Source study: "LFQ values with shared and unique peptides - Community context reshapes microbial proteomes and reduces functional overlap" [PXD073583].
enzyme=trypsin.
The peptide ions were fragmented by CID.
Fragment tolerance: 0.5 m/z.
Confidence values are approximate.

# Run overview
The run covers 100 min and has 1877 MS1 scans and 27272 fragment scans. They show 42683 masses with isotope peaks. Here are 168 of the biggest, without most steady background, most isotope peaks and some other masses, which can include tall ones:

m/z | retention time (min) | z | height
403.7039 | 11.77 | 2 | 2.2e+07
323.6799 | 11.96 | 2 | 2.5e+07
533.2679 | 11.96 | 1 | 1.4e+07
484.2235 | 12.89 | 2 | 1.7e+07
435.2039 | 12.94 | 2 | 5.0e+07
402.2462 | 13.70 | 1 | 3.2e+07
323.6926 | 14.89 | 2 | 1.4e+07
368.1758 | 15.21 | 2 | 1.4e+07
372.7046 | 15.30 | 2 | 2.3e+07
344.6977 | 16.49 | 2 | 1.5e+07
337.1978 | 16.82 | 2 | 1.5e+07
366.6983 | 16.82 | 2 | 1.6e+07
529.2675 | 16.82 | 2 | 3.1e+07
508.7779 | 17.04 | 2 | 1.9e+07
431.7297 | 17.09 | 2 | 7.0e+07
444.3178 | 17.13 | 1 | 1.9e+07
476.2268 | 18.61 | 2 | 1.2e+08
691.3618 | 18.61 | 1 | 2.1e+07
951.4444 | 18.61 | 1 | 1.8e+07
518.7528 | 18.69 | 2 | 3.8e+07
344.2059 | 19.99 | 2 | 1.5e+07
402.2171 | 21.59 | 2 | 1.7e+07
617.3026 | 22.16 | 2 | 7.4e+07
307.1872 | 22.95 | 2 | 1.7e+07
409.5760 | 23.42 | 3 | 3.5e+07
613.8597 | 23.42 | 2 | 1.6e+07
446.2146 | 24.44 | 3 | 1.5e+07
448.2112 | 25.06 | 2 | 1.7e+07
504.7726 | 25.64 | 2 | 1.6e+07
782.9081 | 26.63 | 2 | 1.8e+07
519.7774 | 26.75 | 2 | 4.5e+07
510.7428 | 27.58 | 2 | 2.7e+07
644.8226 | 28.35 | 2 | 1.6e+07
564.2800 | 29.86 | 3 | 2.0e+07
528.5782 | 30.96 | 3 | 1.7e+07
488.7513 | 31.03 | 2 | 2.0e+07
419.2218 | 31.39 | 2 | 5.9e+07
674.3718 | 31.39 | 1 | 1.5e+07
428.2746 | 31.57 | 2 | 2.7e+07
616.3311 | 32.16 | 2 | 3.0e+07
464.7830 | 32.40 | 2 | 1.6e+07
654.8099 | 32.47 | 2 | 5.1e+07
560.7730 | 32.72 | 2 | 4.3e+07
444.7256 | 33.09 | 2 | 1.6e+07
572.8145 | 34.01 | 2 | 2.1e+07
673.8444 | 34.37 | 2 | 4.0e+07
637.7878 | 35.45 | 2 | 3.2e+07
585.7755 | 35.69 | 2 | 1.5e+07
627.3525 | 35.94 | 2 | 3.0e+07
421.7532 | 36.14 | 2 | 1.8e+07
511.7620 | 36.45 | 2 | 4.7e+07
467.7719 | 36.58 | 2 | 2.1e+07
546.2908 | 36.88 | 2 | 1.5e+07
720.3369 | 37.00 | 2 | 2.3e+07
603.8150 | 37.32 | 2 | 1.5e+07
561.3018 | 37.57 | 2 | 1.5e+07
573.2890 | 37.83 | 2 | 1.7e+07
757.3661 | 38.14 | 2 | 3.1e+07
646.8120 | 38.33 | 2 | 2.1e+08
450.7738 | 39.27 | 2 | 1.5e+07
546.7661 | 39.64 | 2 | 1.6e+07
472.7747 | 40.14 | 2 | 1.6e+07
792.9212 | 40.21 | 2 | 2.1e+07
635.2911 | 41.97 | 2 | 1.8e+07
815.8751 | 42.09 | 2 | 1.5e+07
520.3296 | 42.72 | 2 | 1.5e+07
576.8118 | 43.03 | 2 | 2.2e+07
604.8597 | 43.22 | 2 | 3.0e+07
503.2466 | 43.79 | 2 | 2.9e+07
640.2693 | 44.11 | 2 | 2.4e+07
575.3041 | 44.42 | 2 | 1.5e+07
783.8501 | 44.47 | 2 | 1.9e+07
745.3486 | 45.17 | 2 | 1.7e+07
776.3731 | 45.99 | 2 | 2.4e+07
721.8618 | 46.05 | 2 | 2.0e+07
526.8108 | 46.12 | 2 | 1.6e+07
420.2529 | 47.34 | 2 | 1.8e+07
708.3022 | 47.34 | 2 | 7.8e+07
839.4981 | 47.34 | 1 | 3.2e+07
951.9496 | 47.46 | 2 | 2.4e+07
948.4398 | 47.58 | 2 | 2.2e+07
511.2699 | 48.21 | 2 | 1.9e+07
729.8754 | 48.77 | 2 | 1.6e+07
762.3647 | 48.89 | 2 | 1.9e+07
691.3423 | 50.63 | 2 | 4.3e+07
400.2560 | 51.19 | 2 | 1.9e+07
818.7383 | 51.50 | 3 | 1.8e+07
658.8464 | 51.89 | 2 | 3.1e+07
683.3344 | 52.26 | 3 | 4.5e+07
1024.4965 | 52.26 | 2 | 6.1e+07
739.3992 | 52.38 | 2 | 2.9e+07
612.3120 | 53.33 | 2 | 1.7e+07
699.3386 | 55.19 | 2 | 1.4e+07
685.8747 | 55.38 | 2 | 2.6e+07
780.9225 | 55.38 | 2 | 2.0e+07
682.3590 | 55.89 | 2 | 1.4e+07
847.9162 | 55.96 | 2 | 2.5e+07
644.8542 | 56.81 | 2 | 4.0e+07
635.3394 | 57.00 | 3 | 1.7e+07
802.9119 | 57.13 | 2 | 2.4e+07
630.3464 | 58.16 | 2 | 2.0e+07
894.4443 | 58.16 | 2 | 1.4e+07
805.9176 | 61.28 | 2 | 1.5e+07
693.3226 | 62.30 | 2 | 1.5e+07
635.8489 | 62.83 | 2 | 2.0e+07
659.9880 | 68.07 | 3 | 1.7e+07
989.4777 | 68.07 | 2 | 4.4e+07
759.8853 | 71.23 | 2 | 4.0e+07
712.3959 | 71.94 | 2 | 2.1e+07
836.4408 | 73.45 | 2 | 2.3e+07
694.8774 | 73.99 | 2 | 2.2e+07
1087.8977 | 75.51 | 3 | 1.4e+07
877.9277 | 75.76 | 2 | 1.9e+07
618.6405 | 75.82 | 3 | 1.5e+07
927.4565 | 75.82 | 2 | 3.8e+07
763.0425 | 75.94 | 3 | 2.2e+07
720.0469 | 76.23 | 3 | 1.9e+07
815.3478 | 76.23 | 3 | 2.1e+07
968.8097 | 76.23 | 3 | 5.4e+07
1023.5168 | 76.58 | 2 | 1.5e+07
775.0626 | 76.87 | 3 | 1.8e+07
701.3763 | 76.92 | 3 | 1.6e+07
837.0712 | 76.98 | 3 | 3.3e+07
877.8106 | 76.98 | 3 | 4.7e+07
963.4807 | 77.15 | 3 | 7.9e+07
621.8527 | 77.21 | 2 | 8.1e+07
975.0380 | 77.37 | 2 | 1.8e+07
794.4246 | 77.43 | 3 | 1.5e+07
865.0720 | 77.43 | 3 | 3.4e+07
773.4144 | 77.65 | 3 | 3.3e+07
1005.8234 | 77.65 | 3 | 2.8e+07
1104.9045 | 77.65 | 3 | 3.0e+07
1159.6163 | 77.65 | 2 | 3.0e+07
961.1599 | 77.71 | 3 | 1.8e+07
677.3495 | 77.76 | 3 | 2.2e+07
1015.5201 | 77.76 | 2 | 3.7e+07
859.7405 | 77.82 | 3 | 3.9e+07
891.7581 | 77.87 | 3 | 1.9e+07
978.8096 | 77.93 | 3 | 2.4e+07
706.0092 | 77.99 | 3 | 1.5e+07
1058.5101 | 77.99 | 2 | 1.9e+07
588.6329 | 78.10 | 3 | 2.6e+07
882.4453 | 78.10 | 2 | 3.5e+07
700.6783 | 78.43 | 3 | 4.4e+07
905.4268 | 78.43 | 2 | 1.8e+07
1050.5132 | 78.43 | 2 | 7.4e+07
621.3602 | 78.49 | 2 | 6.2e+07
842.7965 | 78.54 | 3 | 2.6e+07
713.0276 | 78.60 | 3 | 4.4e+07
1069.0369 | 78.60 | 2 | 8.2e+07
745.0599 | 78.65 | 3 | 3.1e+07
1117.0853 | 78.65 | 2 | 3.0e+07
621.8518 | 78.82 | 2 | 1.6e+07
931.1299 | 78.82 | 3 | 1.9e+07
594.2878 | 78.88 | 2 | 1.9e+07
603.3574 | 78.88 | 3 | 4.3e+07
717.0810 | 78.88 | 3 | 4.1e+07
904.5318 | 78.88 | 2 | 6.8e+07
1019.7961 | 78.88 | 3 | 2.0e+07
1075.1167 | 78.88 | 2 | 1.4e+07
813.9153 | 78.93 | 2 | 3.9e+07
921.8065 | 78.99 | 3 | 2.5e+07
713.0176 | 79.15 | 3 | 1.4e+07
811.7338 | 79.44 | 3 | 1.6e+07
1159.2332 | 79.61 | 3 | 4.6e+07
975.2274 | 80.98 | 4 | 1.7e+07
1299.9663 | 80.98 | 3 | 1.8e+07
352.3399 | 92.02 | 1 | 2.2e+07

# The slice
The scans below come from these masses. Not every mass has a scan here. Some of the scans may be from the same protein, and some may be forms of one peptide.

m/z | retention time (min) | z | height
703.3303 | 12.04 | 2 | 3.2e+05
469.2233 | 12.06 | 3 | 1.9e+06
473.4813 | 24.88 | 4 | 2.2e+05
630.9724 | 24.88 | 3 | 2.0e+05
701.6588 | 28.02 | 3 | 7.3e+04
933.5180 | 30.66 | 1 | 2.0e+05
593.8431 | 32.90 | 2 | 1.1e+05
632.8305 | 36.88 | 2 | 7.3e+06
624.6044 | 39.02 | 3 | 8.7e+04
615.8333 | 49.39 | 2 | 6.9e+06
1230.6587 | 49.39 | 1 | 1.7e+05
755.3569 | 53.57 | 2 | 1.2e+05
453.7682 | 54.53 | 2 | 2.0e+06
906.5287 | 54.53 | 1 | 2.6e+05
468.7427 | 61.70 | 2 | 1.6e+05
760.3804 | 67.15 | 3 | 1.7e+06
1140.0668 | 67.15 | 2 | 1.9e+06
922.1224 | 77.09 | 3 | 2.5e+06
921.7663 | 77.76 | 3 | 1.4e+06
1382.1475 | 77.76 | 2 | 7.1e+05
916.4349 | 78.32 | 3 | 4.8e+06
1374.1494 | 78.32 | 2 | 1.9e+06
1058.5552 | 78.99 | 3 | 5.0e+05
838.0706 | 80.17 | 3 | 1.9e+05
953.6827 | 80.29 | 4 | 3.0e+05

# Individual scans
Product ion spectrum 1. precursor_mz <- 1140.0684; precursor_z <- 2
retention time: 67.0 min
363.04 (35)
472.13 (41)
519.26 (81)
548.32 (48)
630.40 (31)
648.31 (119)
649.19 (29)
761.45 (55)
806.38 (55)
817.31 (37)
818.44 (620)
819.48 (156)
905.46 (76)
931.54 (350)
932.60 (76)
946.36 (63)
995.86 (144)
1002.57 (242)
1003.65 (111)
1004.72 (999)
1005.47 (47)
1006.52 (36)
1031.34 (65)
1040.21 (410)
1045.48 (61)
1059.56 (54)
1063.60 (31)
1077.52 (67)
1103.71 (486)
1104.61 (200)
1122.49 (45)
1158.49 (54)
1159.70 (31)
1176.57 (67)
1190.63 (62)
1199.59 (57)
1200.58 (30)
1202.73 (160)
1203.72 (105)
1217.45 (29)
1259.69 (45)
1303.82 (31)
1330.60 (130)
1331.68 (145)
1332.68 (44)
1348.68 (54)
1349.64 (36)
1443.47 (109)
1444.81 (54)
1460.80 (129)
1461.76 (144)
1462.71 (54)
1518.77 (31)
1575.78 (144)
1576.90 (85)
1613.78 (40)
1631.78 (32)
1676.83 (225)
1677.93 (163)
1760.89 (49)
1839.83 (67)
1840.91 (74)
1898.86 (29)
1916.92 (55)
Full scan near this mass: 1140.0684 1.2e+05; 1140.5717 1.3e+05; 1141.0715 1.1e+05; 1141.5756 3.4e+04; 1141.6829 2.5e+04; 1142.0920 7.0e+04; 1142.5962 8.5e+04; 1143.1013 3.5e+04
Top hit: ISAPAYTDEEVTALGIEGVTDK (very high, 99%)
Protein: peptidylprolyl isomerase (SAMN02745229_02858, A0A1M6A0D5, Butyrivibrio fibrisolvens)
Assigned peaks: 519.26 -> y5; 630.40 -> y6-H2O; 648.31 -> y6; 649.19 -> y6 M+1; 761.45 -> y7; 818.44 -> y8; 931.54 -> y9; 932.60 -> y9 M+1; 1002.57 -> y10; 1003.65 -> y10 M+1; 1004.72 -> y19++; 1040.21 -> y20++; 1059.56 -> b10-H2O; 1077.52 -> b10; 1103.71 -> y11; 1104.61 -> y11 M+1; 1158.49 -> b11-H2O; 1176.57 -> b11; 1202.73 -> y12; 1203.72 -> y12 M+1; 1259.69 -> b12-H2O; 1330.60 -> b13-H2O; 1331.68 -> y13; 1332.68 -> y13 M+1; 1348.68 -> b13; 1349.64 -> b13 M+1; 1460.80 -> y14; 1461.76 -> b14; 1462.71 -> b14 M+1; 1518.77 -> b15; 1575.78 -> y15; 1576.90 -> y15 M+1; 1613.78 -> b16-H2O; 1631.78 -> b16; 1676.83 -> y16; 1677.93 -> y16 M+1; 1760.89 -> b17; 1839.83 -> y17; 1840.91 -> y17 M+1; 1898.86 -> b19-H2O; 1916.92 -> b19

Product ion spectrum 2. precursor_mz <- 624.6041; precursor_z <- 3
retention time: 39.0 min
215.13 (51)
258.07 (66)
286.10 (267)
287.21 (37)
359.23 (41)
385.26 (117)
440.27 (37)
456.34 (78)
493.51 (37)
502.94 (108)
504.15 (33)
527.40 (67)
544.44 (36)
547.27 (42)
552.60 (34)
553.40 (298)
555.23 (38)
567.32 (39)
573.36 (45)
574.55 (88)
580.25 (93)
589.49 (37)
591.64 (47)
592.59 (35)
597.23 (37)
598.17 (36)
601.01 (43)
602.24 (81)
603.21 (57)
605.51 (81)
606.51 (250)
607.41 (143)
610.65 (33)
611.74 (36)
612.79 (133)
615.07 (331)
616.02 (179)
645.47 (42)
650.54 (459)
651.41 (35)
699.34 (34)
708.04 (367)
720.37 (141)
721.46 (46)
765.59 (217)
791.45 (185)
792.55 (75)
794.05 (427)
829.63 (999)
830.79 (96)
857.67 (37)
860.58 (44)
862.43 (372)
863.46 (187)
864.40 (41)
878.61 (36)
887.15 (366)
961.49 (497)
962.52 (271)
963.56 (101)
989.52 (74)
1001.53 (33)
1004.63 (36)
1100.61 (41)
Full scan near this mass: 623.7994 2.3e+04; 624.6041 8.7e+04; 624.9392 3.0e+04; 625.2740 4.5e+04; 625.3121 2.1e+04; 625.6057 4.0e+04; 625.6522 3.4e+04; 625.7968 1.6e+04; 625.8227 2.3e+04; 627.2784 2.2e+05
Top hit: VDAGDDPDNNTLMMHAR (very high, 99%)
Protein: Lysophospholipase L1 (SAMN02745229_00744, A0A1M5UU96, Butyrivibrio fibrisolvens)
Assigned peaks: 215.13 -> b2; 286.10 -> b3; 440.27 -> b5-H2O; 544.44 -> y9++; 553.40 -> y15+++; 555.23 -> b6-H2O; 573.36 -> b6; 602.24 -> y10++; 605.51 -> b12-H2O++; 645.47 -> y5; 650.54 -> y11++; 708.04 -> y12++; 765.59 -> y13++; 794.05 -> y14++; 829.63 -> y15++; 887.15 -> y16++

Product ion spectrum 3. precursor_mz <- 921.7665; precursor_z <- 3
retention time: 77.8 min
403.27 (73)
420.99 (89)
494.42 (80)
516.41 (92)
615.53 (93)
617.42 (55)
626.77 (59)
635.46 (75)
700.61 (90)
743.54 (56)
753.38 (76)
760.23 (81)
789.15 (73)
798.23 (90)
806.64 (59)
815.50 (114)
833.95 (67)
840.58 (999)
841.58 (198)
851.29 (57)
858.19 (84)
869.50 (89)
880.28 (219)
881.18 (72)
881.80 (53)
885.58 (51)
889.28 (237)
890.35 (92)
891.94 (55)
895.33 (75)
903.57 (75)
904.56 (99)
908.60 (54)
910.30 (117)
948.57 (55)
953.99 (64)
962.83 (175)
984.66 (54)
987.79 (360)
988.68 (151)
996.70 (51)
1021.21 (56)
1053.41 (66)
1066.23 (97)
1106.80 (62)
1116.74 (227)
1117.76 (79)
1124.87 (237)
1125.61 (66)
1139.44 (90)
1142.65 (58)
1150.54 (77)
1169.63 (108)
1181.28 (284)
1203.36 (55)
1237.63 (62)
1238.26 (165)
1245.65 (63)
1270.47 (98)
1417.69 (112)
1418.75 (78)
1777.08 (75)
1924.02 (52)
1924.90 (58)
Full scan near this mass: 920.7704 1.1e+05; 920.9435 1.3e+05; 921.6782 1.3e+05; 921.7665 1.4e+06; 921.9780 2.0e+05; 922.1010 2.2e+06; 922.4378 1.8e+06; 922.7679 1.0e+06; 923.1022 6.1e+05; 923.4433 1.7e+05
Top hit: SSALEM[+15.9949]AYDNATFTEEFPQVLIDR (very high, 99%)
Protein: peptidylprolyl isomerase (SAMN02745229_02858, A0A1M6A0D5, Butyrivibrio fibrisolvens)
Assigned peaks: 403.27 -> y3; 420.99 -> y7++; 494.42 -> y8++; 516.41 -> y4; 615.53 -> y5; 617.42 -> b6-H2O; 626.77 -> b12-H2O++; 635.46 -> b6; 700.61 -> b13-H2O++; 743.54 -> y6; 760.23 -> b14++; 789.15 -> y13-H2O++; 798.23 -> y13++; 815.50 -> b15-H2O++; 840.58 -> y7; 841.58 -> y7 M+1; 869.50 -> b8; 889.28 -> b16++; 962.83 -> b17++; 984.66 -> b9; 987.79 -> y8; 988.68 -> y8 M+1; 1066.23 -> b19-H2O++; 1116.74 -> y9; 1117.76 -> y9 M+1; 1124.87 -> b20++; 1169.63 -> b11; 1181.28 -> b21++; 1203.36 -> y20++; 1237.63 -> b22++; 1245.65 -> y10; 1417.69 -> b13; 1418.75 -> b13 M+1; 1924.02 -> b17; 1924.90 -> b17 M+1

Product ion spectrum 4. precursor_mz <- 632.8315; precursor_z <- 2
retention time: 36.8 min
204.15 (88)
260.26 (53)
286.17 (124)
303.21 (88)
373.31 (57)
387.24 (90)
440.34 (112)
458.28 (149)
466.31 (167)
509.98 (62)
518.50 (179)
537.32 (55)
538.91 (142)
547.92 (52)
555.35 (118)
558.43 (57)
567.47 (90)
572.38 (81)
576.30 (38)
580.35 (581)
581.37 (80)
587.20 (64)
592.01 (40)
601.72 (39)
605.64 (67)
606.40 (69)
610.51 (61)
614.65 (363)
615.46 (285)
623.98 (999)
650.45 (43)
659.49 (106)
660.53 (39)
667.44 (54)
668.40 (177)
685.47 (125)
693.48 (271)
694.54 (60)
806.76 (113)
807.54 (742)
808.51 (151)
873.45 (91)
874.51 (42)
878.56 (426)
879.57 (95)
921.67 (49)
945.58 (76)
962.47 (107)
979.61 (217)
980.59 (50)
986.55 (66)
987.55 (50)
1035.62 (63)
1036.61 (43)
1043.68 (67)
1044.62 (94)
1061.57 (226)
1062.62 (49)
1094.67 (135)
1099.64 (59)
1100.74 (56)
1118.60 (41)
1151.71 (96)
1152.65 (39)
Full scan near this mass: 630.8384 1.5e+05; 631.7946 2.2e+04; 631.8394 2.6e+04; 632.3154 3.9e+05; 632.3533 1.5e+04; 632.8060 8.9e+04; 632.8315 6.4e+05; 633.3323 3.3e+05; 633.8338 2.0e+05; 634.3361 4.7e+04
Top hit: LGDTANINYVGK (very high, 99%)
Protein: peptidylprolyl isomerase (SAMN02745229_02858, A0A1M6A0D5, Butyrivibrio fibrisolvens)
Assigned peaks: 204.15 -> y2; 286.17 -> b3; 303.21 -> y3; 387.24 -> b4; 440.34 -> b5-H2O; 458.28 -> b5; 466.31 -> y4; 538.91 -> y10-H2O++; 547.92 -> y10++; 555.35 -> b6-NH3; 567.47 -> y11-H2O++; 572.38 -> b6; 576.30 -> y11++; 580.35 -> y5; 581.37 -> y5 M+1; 623.98 -> parent-H2O++; 667.44 -> b7-H2O; 668.40 -> b7-NH3; 685.47 -> b7; 693.48 -> y6; 694.54 -> y6 M+1; 807.54 -> y7; 808.51 -> y7 M+1; 878.56 -> y8; 879.57 -> y8 M+1; 945.58 -> b9-NH3; 962.47 -> b9; 979.61 -> y9; 980.59 -> y9 M+1; 1043.68 -> b10-H2O; 1044.62 -> b10-NH3; 1061.57 -> b10; 1062.62 -> b10 M+1; 1094.67 -> y10; 1118.60 -> b11; 1151.71 -> y11; 1152.65 -> y11 M+1

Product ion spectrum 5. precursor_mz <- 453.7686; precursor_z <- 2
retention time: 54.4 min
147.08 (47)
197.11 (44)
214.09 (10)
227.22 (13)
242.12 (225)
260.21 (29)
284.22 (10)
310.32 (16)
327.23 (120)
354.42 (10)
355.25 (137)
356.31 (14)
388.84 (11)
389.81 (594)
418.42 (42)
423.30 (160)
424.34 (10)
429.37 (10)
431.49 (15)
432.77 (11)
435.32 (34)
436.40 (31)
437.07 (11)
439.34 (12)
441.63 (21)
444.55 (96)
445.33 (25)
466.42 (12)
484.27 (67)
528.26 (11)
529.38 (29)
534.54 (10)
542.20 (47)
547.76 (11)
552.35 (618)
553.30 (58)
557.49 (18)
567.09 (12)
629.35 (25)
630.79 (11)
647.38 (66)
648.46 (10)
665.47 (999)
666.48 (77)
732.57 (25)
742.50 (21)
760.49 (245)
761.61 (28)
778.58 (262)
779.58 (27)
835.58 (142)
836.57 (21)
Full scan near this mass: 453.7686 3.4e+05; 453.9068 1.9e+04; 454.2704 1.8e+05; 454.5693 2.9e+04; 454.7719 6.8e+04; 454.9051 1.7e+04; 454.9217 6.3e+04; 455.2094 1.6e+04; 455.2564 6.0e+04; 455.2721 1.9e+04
Top hit: AGLLEYIK (very high, 99%)
Protein: peptidylprolyl isomerase (SAMN02745229_02858, A0A1M6A0D5, Butyrivibrio fibrisolvens)
Assigned peaks: 147.08 -> y1; 242.12 -> b3; 260.21 -> y2; 327.23 -> a4; 355.25 -> b4; 356.31 -> b4 M+1; 389.81 -> y6++; 418.42 -> y7++; 423.30 -> y3; 424.34 -> y3 M+1; 444.55 -> parent-H2O++; 484.27 -> b5; 552.35 -> y4; 553.30 -> y4 M+1; 629.35 -> b6-H2O; 665.47 -> y5; 666.48 -> y5 M+1; 742.50 -> b7-H2O; 760.49 -> b7; 761.61 -> b7 M+1; 778.58 -> y6; 779.58 -> y6 M+1; 835.58 -> y7; 836.57 -> y7 M+1

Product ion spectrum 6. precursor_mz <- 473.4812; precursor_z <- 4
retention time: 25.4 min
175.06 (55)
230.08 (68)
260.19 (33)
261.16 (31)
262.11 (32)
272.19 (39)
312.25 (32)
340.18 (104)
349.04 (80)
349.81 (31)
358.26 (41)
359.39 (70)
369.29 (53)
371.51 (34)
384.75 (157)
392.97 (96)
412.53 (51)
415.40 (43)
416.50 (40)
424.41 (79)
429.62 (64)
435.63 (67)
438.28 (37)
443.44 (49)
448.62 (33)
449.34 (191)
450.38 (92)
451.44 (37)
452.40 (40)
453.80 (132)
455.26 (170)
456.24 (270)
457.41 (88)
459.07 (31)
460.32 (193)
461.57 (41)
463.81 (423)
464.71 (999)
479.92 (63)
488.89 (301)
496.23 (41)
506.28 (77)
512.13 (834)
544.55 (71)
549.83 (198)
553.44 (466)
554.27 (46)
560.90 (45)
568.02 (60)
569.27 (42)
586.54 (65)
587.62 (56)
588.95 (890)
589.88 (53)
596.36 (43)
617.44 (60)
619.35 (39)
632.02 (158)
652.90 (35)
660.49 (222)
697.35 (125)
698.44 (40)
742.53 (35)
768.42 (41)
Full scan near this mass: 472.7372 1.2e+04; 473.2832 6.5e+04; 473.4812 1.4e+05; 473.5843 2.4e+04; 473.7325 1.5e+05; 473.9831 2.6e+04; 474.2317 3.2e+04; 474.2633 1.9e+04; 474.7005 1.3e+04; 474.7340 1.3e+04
Top hit: EDLKTQAEEENKETAR (very high, 99%)
Protein: peptidylprolyl isomerase (SAMN02745229_02858, A0A1M6A0D5, Butyrivibrio fibrisolvens)
Assigned peaks: 175.06 -> y1; 340.18 -> b3-H2O; 392.97 -> y10+++; 449.34 -> b8-H2O++; 488.89 -> y8++; 512.13 -> y13+++; 549.83 -> y14+++; 553.44 -> y9++; 588.95 -> y10++; 697.35 -> b6-H2O; 698.44 -> b6-H2O M+1; 768.42 -> b7-H2O

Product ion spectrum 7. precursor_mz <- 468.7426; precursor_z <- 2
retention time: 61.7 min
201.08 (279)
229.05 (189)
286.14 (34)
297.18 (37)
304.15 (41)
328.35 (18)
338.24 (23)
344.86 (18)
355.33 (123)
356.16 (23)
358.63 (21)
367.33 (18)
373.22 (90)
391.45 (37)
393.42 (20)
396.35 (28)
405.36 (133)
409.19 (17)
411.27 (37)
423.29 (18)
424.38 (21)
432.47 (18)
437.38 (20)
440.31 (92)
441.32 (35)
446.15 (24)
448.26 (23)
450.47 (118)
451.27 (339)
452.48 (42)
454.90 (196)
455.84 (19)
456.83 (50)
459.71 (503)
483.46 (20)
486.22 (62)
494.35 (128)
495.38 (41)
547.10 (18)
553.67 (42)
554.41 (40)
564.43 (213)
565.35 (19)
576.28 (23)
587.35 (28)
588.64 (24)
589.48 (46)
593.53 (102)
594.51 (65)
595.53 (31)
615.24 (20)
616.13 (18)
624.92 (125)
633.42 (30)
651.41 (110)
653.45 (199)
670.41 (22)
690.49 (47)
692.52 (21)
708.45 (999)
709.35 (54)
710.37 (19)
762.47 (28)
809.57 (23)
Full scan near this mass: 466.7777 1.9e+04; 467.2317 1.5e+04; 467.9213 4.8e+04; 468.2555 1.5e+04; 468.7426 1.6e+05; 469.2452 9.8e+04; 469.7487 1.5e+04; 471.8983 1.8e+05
Top hit: DLGSIFER (very high, 99%)
Protein: histidine kinase (SAMN02745229_02527, A0A1M5ZPB1, Butyrivibrio fibrisolvens)
Assigned peaks: 201.08 -> a2; 229.05 -> b2; 286.14 -> b3; 304.15 -> y2; 373.22 -> b4; 411.27 -> y7++; 451.27 -> y3; 459.71 -> parent-H2O++; 486.22 -> b5; 564.43 -> y4; 565.35 -> y4 M+1; 651.41 -> y5; 690.49 -> y6-H2O; 708.45 -> y6; 709.35 -> y6 M+1; 762.47 -> b7

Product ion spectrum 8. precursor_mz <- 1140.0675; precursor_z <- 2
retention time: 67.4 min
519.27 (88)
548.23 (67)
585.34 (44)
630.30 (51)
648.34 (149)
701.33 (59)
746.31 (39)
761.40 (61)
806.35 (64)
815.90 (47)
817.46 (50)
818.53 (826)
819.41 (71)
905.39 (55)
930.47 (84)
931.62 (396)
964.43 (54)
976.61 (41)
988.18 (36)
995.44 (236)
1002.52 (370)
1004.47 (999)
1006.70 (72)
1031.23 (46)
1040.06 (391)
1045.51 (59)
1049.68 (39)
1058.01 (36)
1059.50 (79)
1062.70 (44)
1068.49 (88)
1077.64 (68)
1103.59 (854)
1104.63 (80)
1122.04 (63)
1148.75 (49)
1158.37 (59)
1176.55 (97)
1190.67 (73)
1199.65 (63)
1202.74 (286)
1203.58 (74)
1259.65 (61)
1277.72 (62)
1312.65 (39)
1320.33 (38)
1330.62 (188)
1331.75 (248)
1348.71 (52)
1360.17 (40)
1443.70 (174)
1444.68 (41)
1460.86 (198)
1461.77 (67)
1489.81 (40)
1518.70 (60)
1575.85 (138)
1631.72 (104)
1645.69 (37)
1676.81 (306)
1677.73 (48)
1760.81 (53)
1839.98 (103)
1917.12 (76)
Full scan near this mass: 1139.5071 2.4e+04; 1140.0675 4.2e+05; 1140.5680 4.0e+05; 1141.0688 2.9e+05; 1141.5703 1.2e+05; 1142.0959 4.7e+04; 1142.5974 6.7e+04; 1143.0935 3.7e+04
Same precursor as scan 1 and at about the same time. Shared peaks include that scan's y12, y13, y14, y15, y16, y17, y19++ and y20++.
Top hit: ISAPAYTDEEVTALGIEGVTDK (very high, 99%)
Protein: peptidylprolyl isomerase (SAMN02745229_02858, A0A1M6A0D5, Butyrivibrio fibrisolvens)
Assigned peaks: 519.27 -> y5; 585.34 -> b6-H2O; 630.30 -> y6-H2O; 648.34 -> y6; 761.40 -> y7; 818.53 -> y8; 930.47 -> b9-H2O; 931.62 -> y9; 995.44 -> y19-H2O++; 1002.52 -> y10; 1004.47 -> y19++; 1040.06 -> y20++; 1049.68 -> a10; 1059.50 -> b10-H2O; 1077.64 -> b10; 1103.59 -> y11; 1104.63 -> y11 M+1; 1176.55 -> b11; 1202.74 -> y12; 1203.58 -> y12 M+1; 1259.65 -> b12-H2O; 1277.72 -> b12; 1330.62 -> b13-H2O; 1331.75 -> y13; 1348.71 -> b13; 1443.70 -> b14-H2O or y14-NH3; 1460.86 -> y14; 1518.70 -> b15; 1575.85 -> y15; 1631.72 -> b16; 1676.81 -> y16; 1677.73 -> y16 M+1; 1760.81 -> b17; 1839.98 -> y17; 1917.12 -> b19

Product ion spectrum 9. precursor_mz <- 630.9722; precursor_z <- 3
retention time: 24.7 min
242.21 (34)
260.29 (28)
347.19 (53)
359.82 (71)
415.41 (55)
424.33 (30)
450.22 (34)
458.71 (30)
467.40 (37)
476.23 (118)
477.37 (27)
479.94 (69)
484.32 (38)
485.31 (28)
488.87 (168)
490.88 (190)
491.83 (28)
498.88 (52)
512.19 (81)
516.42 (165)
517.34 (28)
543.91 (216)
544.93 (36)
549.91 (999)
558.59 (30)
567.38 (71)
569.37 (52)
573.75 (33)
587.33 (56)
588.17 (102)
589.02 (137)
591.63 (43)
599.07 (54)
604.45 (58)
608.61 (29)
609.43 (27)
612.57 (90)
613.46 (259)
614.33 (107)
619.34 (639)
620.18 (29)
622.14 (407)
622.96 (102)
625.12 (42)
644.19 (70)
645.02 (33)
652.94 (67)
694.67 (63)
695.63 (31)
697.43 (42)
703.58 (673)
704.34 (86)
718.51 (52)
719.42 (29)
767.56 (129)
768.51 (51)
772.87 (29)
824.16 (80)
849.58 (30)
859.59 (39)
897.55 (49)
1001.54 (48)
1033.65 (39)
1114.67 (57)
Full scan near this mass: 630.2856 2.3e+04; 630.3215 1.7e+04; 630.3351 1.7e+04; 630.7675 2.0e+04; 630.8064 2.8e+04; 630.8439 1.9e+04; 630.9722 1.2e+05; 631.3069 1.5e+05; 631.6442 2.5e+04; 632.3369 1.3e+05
Same neutral mass as scan 6, at another charge. Recurring here: scan 6's y8++, y10++, y13+++ and y14+++.
Top hit: EDLKTQAEEENKETAR (very high, 99%)
Protein: peptidylprolyl isomerase (SAMN02745229_02858, A0A1M6A0D5, Butyrivibrio fibrisolvens)
Assigned peaks: 347.19 -> y3; 476.23 -> y4; 477.37 -> y4 M+1; 488.87 -> y8++; 512.19 -> y13+++; 549.91 -> y14+++; 569.37 -> b5-H2O; 588.17 -> y15+++; 589.02 -> y10++; 604.45 -> y5; 652.94 -> y11++; 697.43 -> b6-H2O; 703.58 -> y12++; 718.51 -> y6; 719.42 -> y6 M+1; 767.56 -> y13++; 772.87 -> b13++

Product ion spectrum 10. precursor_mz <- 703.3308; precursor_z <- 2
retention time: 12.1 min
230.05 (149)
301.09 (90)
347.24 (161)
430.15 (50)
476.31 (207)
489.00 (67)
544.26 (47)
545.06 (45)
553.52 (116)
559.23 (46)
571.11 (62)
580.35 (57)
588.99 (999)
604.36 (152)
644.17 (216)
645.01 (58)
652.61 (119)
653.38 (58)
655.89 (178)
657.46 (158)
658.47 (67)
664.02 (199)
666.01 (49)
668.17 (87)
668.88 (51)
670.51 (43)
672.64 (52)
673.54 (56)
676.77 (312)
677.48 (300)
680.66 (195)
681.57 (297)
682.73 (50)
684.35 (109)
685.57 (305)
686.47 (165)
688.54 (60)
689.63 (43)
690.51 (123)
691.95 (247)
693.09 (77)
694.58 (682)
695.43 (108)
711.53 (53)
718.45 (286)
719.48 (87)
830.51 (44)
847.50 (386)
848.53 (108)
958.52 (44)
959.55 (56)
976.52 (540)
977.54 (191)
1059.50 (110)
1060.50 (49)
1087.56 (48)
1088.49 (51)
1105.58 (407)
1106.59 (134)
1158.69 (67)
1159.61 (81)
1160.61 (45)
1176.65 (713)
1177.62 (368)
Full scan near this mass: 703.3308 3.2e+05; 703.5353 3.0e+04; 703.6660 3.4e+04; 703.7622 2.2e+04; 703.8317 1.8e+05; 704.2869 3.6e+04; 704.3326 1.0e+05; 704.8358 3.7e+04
Against scan 9, the neutral mass is about 485.25 Da lighter. The peaks in common include that scan's y3, y4, y5, y6, y8++ and y10++.
Top hit: TQAEEENKETAR (very high, 99%)
Protein: peptidylprolyl isomerase (SAMN02745229_02858, A0A1M6A0D5, Butyrivibrio fibrisolvens)
Assigned peaks: 230.05 -> b2; 301.09 -> b3; 347.24 -> y3; 430.15 -> b4; 476.31 -> y4; 489.00 -> y8++; 553.52 -> y9++; 559.23 -> b5; 588.99 -> y10++; 604.36 -> y5; 694.58 -> parent-H2O++; 718.45 -> y6; 719.48 -> y6 M+1; 830.51 -> y7-NH3; 847.50 -> y7; 848.53 -> y7 M+1; 958.52 -> y8-H2O; 959.55 -> y8-NH3; 976.52 -> y8; 977.54 -> y8 M+1; 1059.50 -> b9; 1060.50 -> b9 M+1; 1087.56 -> y9-H2O; 1088.49 -> y9-NH3; 1105.58 -> y9; 1106.59 -> y9 M+1; 1158.69 -> y10-H2O; 1159.61 -> y10-NH3; 1160.61 -> b10; 1176.65 -> y10; 1177.62 -> y10 M+1

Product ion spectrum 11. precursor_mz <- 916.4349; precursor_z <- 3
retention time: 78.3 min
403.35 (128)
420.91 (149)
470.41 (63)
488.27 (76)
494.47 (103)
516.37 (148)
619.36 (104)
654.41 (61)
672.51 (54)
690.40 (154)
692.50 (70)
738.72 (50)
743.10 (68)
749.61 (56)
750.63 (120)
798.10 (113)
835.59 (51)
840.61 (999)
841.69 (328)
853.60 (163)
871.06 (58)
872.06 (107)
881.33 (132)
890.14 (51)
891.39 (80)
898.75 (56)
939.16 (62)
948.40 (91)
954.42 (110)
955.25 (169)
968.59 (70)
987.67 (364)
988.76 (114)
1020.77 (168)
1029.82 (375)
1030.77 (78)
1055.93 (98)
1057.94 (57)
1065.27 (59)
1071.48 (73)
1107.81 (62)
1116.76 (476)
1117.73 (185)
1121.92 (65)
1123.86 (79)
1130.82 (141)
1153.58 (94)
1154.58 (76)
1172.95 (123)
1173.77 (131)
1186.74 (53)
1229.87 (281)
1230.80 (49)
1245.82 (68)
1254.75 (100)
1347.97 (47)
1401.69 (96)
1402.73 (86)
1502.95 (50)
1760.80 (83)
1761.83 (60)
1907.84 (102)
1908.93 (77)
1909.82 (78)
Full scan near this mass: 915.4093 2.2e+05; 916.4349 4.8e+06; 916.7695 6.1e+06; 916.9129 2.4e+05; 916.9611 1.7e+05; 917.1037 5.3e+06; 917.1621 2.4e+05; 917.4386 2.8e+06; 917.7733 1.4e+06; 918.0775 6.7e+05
Relative to scan 3, the neutral mass is about 15.99 Da lighter. Recurring here: that scan's y3, y4, y7, y7++, y8, y8++, y10 and y13++. Shifted by that mass: that scan's b6 to 619.36, b8 to 853.60, b9 to 968.59, b11 to 1153.58, b13 to 1401.69.
Top hit: SSALEMAYDNATFTEEFPQVLIDR (very high, 99%)
Protein: peptidylprolyl isomerase (SAMN02745229_02858, A0A1M6A0D5, Butyrivibrio fibrisolvens)
Assigned peaks: 403.35 -> y3; 420.91 -> y7++; 470.41 -> b5-H2O; 488.27 -> b5; 494.47 -> y8++; 516.37 -> y4; 619.36 -> b6; 672.51 -> b7-H2O; 690.40 -> b7; 692.50 -> b13-H2O++; 743.10 -> b14-H2O++; 798.10 -> y13++; 835.59 -> b8-H2O; 840.61 -> y7; 841.69 -> y7 M+1; 853.60 -> b8; 872.06 -> b16-H2O++; 939.16 -> y16-H2O++; 948.40 -> y16++; 954.42 -> b17++; 968.59 -> b9; 987.67 -> y8; 988.76 -> y8 M+1; 1020.77 -> y17-H2O++; 1029.82 -> y17++; 1065.27 -> y18++; 1107.81 -> b20-H2O++; 1116.76 -> y9 or b20++; 1130.82 -> y19++; 1153.58 -> b11; 1154.58 -> b11 M+1; 1172.95 -> b21++; 1229.87 -> b22++; 1245.82 -> y10; 1254.75 -> b12; 1401.69 -> b13; 1402.73 -> b13 M+1; 1760.80 -> b16; 1761.83 -> b16 M+1; 1907.84 -> b17; 1908.93 -> b17 M+1

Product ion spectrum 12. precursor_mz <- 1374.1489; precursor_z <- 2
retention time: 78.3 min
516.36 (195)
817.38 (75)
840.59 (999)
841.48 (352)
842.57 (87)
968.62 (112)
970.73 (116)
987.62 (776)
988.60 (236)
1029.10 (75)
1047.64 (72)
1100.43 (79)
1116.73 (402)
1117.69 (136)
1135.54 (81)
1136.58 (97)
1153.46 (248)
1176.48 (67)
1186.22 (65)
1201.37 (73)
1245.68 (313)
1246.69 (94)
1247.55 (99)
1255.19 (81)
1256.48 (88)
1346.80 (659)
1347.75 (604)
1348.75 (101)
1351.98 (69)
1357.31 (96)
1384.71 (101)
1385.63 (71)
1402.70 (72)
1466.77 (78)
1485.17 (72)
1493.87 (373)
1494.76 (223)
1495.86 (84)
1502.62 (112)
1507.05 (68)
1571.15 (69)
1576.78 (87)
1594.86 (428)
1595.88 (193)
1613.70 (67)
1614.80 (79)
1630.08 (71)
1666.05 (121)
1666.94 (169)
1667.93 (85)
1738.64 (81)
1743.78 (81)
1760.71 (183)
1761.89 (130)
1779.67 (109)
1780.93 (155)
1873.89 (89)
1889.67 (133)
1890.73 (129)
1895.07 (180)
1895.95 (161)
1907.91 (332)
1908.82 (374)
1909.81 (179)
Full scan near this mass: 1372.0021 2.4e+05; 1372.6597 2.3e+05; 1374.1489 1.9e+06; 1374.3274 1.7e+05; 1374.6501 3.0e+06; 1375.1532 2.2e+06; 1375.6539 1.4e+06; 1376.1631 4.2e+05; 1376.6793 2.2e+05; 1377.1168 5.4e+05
The same neutral mass as scan 11, in a different charge state and at about the same time. Recurring here: scan 11's b9, b11, b16, b17, y4, y7, y8 and y10.
Top hit: SSALEMAYDNATFTEEFPQVLIDR (very high, 99%)
Protein: peptidylprolyl isomerase (SAMN02745229_02858, A0A1M6A0D5, Butyrivibrio fibrisolvens)
Assigned peaks: 516.36 -> y4; 840.59 -> y7; 841.48 -> y7 M+1; 968.62 -> b9; 987.62 -> y8; 988.60 -> y8 M+1; 1116.73 -> y9; 1117.69 -> y9 M+1; 1135.54 -> b11-H2O; 1136.58 -> b11-NH3; 1153.46 -> b11; 1186.22 -> y20-H2O++; 1245.68 -> y10; 1246.69 -> y10 M+1; 1346.80 -> y11; 1347.75 -> y11 M+1; 1384.71 -> b13-NH3; 1385.63 -> b13-NH3 M+1; 1493.87 -> y12; 1494.76 -> y12 M+1; 1502.62 -> b14; 1576.78 -> y13-H2O; 1594.86 -> y13; 1595.88 -> y13 M+1; 1613.70 -> b15-H2O; 1614.80 -> b15-NH3; 1666.05 -> y14; 1743.78 -> b16-NH3; 1760.71 -> b16; 1761.89 -> b16 M+1; 1895.07 -> y16; 1895.95 -> y16 M+1; 1907.91 -> b17; 1908.82 -> b17 M+1

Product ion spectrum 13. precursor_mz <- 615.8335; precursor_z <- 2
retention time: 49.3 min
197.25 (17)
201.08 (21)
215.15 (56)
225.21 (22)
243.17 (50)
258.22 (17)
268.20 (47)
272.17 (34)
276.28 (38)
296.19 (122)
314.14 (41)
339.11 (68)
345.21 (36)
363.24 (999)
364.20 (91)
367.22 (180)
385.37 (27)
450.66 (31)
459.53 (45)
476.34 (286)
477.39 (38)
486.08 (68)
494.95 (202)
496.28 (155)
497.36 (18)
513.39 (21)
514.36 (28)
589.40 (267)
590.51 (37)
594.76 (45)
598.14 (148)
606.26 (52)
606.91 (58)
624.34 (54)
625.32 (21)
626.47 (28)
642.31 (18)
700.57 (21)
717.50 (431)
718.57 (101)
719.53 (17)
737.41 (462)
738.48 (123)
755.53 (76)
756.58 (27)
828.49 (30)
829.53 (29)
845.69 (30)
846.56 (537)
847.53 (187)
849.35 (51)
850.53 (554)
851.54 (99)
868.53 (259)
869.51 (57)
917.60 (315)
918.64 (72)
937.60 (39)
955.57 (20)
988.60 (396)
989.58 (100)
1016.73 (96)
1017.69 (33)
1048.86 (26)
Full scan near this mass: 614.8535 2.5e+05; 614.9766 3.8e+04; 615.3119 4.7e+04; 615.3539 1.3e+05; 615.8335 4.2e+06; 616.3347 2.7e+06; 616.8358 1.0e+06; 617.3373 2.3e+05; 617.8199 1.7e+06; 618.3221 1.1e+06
Top hit: ELAAEQLISEK (very high, 99%)
Protein: peptidylprolyl isomerase (SAMN02745229_02858, A0A1M6A0D5, Butyrivibrio fibrisolvens)
Assigned peaks: 215.15 -> a2; 225.21 -> b2-H2O; 243.17 -> b2; 258.22 -> y2-H2O; 276.28 -> y2; 296.19 -> b3-H2O; 314.14 -> b3; 345.21 -> y3-H2O; 363.24 -> y3; 364.20 -> y3 M+1; 367.22 -> b4-H2O; 385.37 -> b4; 476.34 -> y4; 477.39 -> y4 M+1; 494.95 -> y9++; 496.28 -> b5-H2O; 497.36 -> b5-H2O M+1; 514.36 -> b5; 589.40 -> y5; 590.51 -> y5 M+1; 606.91 -> parent-H2O++; 624.34 -> b6-H2O; 642.31 -> b6; 717.50 -> y6; 718.57 -> y6 M+1; 737.41 -> b7-H2O; 755.53 -> b7; 756.58 -> b7 M+1; 828.49 -> y7-H2O; 846.56 -> y7; 847.53 -> y7 M+1; 850.53 -> b8-H2O; 868.53 -> b8; 869.51 -> b8 M+1; 917.60 -> y8; 918.64 -> y8 M+1; 937.60 -> b9-H2O; 955.57 -> b9; 988.60 -> y9; 989.58 -> y9 M+1

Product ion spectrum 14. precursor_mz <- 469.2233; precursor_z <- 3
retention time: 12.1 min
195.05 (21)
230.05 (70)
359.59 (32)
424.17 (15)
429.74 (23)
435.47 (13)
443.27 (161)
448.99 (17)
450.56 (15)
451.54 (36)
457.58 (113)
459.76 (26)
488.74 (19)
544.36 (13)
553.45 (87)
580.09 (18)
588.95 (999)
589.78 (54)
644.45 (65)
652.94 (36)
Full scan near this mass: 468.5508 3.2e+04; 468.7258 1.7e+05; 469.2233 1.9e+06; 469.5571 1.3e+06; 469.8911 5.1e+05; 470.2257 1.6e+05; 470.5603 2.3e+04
The same neutral mass as scan 10, in a different charge state and at about the same time. Recurring here: scan 10's b2, y9++ and y10++.
Top hit: TQAEEENKETAR (very high, 99%)
Protein: peptidylprolyl isomerase (SAMN02745229_02858, A0A1M6A0D5, Butyrivibrio fibrisolvens)
Assigned peaks: 230.05 -> b2; 359.59 -> y6++; 457.58 -> b8-NH3++; 553.45 -> y9++; 588.95 -> y10++; 652.94 -> y11++

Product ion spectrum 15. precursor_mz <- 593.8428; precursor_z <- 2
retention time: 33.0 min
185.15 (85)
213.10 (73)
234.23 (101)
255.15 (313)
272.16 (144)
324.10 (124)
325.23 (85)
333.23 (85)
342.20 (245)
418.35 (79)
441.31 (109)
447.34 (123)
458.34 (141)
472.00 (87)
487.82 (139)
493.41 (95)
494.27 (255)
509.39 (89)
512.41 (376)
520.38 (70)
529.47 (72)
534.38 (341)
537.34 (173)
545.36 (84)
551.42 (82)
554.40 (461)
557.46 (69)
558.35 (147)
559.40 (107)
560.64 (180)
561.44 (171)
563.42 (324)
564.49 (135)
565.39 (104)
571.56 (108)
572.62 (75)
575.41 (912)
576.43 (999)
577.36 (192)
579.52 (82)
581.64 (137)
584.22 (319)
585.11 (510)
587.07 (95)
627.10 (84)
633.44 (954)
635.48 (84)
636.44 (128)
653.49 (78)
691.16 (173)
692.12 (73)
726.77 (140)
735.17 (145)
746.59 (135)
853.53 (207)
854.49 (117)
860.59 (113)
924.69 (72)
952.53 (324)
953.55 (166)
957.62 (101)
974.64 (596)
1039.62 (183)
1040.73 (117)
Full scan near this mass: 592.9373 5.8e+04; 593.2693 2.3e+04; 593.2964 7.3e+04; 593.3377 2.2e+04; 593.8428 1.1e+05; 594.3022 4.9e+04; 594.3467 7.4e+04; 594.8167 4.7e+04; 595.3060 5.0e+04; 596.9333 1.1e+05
Top hit: VINNIVSNSVK (very high, 99%)
Protein: histidine kinase (SAMN02745229_02527, A0A1M5ZPB1, Butyrivibrio fibrisolvens)
Assigned peaks: 185.15 -> a2; 213.10 -> b2; 333.23 -> y3; 441.31 -> b4; 447.34 -> y4; 487.82 -> y9++; 534.38 -> y5; 537.34 -> b5-NH3; 554.40 -> b5; 585.11 -> parent-H2O++; 633.44 -> y6; 635.48 -> b6-H2O; 636.44 -> b6-NH3; 653.49 -> b6; 746.59 -> y7; 860.59 -> y8; 924.69 -> b9-NH3; 957.62 -> y9-NH3; 974.64 -> y9

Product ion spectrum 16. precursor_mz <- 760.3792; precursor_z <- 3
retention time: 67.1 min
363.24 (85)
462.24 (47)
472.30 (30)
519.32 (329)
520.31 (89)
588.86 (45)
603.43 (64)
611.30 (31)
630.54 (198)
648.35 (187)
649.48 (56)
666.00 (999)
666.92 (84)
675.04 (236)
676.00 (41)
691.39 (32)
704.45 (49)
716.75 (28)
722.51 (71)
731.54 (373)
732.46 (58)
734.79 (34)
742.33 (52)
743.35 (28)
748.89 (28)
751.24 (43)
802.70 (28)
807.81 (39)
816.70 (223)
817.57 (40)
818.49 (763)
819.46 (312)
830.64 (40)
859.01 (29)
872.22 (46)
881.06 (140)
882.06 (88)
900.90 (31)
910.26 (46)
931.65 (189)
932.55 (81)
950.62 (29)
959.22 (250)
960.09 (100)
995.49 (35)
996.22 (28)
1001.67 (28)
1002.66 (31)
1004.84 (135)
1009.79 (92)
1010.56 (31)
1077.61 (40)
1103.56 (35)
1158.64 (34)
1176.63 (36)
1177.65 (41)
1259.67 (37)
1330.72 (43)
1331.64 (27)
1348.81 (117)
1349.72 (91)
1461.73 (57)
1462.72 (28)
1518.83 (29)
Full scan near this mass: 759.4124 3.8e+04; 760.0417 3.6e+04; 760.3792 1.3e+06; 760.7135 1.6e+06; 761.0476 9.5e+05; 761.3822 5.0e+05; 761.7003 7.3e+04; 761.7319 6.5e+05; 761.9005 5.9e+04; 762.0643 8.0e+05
Same neutral mass as scan 8, in a different charge state and at about the same time. Shared peaks include that scan's b15, y5, y6, y8, y9, y10, y11 and y19++.
Top hit: ISAPAYTDEEVTALGIEGVTDK (very high, 99%)
Protein: peptidylprolyl isomerase (SAMN02745229_02858, A0A1M6A0D5, Butyrivibrio fibrisolvens)
Assigned peaks: 363.24 -> y3; 462.24 -> y4; 519.32 -> y5; 520.31 -> y5 M+1; 588.86 -> b11++; 603.43 -> b6; 630.54 -> b12-H2O++; 648.35 -> y6; 649.48 -> y6 M+1; 666.00 -> b13-H2O++; 675.04 -> b13++; 704.45 -> b7; 816.70 -> b16++; 818.49 -> y8; 881.06 -> b17++; 931.65 -> y9; 932.55 -> y9 M+1; 959.22 -> b19++; 1002.66 -> y10; 1004.84 -> y19++; 1009.79 -> b20++; 1077.61 -> b10; 1103.56 -> y11; 1158.64 -> b11-H2O; 1176.63 -> b11; 1259.67 -> b12-H2O; 1330.72 -> b13-H2O; 1348.81 -> b13; 1349.72 -> b13 M+1; 1461.73 -> b14; 1462.72 -> b14 M+1; 1518.83 -> b15

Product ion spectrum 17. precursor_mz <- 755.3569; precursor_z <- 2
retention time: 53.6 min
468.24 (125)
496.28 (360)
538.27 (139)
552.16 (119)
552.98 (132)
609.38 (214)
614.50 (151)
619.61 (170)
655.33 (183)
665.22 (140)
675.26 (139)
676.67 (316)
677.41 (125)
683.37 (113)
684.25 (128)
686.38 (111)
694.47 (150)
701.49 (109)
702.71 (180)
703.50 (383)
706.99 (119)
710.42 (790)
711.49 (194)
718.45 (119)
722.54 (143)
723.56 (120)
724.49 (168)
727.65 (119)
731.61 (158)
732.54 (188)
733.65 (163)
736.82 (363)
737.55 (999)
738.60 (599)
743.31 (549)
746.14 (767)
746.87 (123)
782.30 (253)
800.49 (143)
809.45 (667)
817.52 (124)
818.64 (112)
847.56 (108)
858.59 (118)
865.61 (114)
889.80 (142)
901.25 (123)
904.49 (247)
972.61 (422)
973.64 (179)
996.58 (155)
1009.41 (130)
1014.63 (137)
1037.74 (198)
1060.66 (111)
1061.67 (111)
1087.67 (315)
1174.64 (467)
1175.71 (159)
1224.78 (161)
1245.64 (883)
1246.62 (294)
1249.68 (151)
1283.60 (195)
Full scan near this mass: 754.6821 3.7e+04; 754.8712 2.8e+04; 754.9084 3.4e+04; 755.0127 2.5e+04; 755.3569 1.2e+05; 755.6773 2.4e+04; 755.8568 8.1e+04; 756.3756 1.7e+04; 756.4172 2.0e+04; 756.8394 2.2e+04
Top hit: YTASDYVTLGEYK (very high, 99%)
Protein: peptidylprolyl isomerase (SAMN02745229_02858, A0A1M6A0D5, Butyrivibrio fibrisolvens)
Assigned peaks: 496.28 -> y4; 538.27 -> b5; 609.38 -> y5; 683.37 -> b6-H2O; 710.42 -> y6; 711.49 -> y6 M+1; 746.14 -> parent-H2O++; 782.30 -> b7-H2O; 800.49 -> b7; 809.45 -> y7; 972.61 -> y8; 973.64 -> y8 M+1; 996.58 -> b9-H2O; 1014.63 -> b9; 1087.67 -> y9; 1174.64 -> y10; 1175.71 -> y10 M+1; 1245.64 -> y11; 1246.62 -> y11 M+1

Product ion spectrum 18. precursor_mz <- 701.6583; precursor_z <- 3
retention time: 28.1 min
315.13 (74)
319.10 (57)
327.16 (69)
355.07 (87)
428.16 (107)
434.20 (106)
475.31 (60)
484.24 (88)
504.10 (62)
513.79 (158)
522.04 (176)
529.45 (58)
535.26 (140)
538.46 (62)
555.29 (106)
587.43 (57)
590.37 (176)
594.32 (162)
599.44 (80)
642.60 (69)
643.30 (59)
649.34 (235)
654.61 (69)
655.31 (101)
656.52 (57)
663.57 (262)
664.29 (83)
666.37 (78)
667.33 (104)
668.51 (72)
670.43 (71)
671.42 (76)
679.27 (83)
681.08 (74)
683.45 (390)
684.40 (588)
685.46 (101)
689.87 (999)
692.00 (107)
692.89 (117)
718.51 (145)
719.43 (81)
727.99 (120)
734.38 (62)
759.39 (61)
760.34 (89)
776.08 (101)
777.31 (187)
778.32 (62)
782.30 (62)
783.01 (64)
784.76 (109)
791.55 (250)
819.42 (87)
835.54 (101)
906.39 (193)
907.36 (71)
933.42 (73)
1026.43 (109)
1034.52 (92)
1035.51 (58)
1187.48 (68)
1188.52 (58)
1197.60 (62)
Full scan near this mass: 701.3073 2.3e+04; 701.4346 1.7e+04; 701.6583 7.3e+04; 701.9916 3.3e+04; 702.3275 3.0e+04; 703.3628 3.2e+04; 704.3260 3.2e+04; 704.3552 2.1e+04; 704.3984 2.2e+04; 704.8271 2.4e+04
Top hit: KYTEPVTGGTYEQNTDSGR (very high, 99%)
Protein: histidine kinase (SAMN02745229_02527, A0A1M5ZPB1, Butyrivibrio fibrisolvens)
Assigned peaks: 319.10 -> y3; 434.20 -> y4; 535.26 -> y5; 590.37 -> b11-H2O++; 599.44 -> b11++; 649.34 -> y6; 664.29 -> b12++; 684.40 -> y13-H2O++; 718.51 -> b6; 719.43 -> b6 M+1; 727.99 -> b13++; 759.39 -> y7-H2O; 760.34 -> y7-NH3; 776.08 -> b14-H2O++; 777.31 -> y7; 778.32 -> y7 M+1; 784.76 -> b14++; 791.55 -> y15++; 819.42 -> b7; 835.54 -> b15++; 906.39 -> y8; 907.36 -> y8 M+1; 933.42 -> b9; 1034.52 -> b10; 1035.51 -> b10 M+1; 1197.60 -> b11

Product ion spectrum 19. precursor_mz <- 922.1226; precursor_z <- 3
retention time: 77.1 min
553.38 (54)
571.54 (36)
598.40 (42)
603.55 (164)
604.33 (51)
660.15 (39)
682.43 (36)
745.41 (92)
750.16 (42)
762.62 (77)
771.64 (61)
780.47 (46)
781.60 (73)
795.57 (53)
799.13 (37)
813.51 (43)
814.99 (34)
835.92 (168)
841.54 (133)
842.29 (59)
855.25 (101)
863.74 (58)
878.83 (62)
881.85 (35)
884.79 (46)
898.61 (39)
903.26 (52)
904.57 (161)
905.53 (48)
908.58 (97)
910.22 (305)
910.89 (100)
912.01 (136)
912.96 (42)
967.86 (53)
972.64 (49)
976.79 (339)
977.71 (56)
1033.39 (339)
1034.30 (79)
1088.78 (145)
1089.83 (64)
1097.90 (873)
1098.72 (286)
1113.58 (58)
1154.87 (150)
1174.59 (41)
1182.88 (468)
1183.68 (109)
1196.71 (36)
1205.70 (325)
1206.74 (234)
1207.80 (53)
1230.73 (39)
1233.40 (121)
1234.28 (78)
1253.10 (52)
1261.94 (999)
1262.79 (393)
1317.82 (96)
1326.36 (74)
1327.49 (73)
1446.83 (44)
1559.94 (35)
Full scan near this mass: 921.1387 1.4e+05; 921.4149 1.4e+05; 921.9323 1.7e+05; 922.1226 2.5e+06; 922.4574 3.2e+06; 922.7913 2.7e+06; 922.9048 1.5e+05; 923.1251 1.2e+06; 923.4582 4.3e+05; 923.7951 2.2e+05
Top hit: none found

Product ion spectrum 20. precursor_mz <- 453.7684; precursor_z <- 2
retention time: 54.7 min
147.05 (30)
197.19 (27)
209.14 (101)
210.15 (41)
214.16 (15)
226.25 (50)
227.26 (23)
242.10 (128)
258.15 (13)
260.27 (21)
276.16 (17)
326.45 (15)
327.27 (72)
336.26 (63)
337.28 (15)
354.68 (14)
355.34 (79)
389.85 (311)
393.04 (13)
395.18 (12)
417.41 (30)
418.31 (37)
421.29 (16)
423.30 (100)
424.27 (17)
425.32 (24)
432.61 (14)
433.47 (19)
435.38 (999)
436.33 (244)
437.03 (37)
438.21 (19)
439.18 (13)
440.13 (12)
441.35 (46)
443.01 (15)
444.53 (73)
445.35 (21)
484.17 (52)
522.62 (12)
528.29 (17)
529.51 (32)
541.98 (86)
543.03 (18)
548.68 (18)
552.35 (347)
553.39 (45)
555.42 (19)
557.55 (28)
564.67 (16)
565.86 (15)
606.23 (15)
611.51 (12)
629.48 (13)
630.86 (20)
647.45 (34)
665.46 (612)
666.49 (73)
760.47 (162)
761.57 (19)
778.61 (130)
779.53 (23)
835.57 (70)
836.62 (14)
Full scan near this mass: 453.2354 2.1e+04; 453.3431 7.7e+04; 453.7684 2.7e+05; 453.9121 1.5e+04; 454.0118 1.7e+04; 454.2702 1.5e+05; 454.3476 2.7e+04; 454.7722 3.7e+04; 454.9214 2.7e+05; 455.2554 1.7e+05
Same precursor as scan 5 and at about the same time. Recurring here: that scan's y2, y3, y4, y5, y6, y6++, y7 and y7++.
Top hit: AGLLEYIK (very high, 99%)
Protein: peptidylprolyl isomerase (SAMN02745229_02858, A0A1M6A0D5, Butyrivibrio fibrisolvens)
Assigned peaks: 147.05 -> y1; 242.10 -> b3; 260.27 -> y2; 327.27 -> a4; 355.34 -> b4; 389.85 -> y6++; 418.31 -> y7++; 423.30 -> y3; 424.27 -> y3 M+1; 552.35 -> y4; 553.39 -> y4 M+1; 665.46 -> y5; 666.49 -> y5 M+1; 760.47 -> b7; 778.61 -> y6; 779.53 -> y6 M+1; 835.57 -> y7; 836.62 -> y7 M+1

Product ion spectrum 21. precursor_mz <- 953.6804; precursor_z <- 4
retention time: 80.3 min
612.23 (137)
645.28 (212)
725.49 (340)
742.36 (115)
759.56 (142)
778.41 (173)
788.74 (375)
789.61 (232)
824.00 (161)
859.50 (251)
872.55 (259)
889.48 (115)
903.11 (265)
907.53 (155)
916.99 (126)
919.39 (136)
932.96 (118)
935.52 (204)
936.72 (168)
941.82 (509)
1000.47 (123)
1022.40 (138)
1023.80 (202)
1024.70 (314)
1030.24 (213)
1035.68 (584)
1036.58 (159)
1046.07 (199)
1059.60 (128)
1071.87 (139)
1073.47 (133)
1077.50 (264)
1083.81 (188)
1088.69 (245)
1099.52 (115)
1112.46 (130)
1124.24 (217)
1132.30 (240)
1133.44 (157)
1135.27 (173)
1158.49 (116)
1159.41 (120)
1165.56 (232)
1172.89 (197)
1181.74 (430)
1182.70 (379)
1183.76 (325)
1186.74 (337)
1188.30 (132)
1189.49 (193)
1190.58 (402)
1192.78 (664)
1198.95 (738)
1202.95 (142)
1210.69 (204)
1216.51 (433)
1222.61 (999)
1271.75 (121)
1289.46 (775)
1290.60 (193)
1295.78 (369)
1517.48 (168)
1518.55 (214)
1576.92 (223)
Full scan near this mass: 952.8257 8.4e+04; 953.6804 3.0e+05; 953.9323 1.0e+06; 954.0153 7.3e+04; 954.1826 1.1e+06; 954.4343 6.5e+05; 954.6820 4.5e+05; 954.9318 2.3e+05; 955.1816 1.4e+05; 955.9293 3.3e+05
Top hit: AQDFLSENATLVEVEASELEAEEAEEAETEETVAE (low, 60%)
Protein: peptidylprolyl isomerase (SAMN02745229_02858, A0A1M6A0D5, Butyrivibrio fibrisolvens), if the peptide is right
Assigned peaks: 778.41 -> y7; 889.48 -> y8-H2O; 903.11 -> b17++; 907.53 -> y8; 1077.50 -> b10; 1088.69 -> b20++; 1124.24 -> b21++; 1190.58 -> b11

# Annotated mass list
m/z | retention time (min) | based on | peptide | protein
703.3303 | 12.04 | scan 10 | TQAEEENKETAR | peptidylprolyl isomerase (A0A1M6A0D5)
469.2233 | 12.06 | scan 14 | TQAEEENKETAR | peptidylprolyl isomerase (A0A1M6A0D5)
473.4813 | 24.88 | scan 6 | EDLKTQAEEENKETAR | peptidylprolyl isomerase (A0A1M6A0D5)
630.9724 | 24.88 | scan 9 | EDLKTQAEEENKETAR | peptidylprolyl isomerase (A0A1M6A0D5)
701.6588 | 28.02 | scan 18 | KYTEPVTGGTYEQNTDSGR | histidine kinase (A0A1M5ZPB1)
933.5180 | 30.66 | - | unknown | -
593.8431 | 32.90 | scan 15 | VINNIVSNSVK | histidine kinase (A0A1M5ZPB1)
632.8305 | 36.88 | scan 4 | LGDTANINYVGK | peptidylprolyl isomerase (A0A1M6A0D5)
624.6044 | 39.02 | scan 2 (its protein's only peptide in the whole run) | VDAGDDPDNNTLMMHAR | Lysophospholipase L1 (A0A1M5UU96) (rests on one peptide)
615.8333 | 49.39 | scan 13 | ELAAEQLISEK | peptidylprolyl isomerase (A0A1M6A0D5)
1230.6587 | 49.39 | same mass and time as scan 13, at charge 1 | ELAAEQLISEK | peptidylprolyl isomerase (A0A1M6A0D5)
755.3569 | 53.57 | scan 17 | YTASDYVTLGEYK | peptidylprolyl isomerase (A0A1M6A0D5)
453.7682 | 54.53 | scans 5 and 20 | AGLLEYIK | peptidylprolyl isomerase (A0A1M6A0D5)
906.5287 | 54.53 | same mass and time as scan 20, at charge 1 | AGLLEYIK | peptidylprolyl isomerase (A0A1M6A0D5)
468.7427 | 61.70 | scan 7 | DLGSIFER | histidine kinase (A0A1M5ZPB1)
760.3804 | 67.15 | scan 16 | ISAPAYTDEEVTALGIEGVTDK | peptidylprolyl isomerase (A0A1M6A0D5)
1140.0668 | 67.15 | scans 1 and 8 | ISAPAYTDEEVTALGIEGVTDK | peptidylprolyl isomerase (A0A1M6A0D5)
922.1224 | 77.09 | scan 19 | unknown | -
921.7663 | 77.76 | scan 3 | SSALEM[+15.9949]AYDNATFTEEFPQVLIDR | peptidylprolyl isomerase (A0A1M6A0D5)
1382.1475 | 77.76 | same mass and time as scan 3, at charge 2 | SSALEM[+15.9949]AYDNATFTEEFPQVLIDR | peptidylprolyl isomerase (A0A1M6A0D5)
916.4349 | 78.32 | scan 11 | SSALEMAYDNATFTEEFPQVLIDR | peptidylprolyl isomerase (A0A1M6A0D5)
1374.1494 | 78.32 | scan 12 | SSALEMAYDNATFTEEFPQVLIDR | peptidylprolyl isomerase (A0A1M6A0D5)
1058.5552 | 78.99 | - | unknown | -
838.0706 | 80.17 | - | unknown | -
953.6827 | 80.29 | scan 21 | AQDFLSENATLVEVEASELEAEEAEEAETEETVAE (uncertain) | peptidylprolyl isomerase (A0A1M6A0D5), if the peptide is right

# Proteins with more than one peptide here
- Scans 1, 3, 4, 5, 6, 8, 9, 10, 11, 12, 13, 14, 16, 17 and 20: 8 peptides of peptidylprolyl isomerase (SAMN02745229_02858, A0A1M6A0D5, Butyrivibrio fibrisolvens). These scans cover residues 71-83, 124-135, 209-278 and 387-397 of its 432 residues. Scan 21 may belong here too.
- Scans 7, 15 and 18: 3 peptides of histidine kinase (SAMN02745229_02527, A0A1M5ZPB1, Butyrivibrio fibrisolvens). These scans cover residues 374-384, 421-428 and 479-497 of its 497 residues.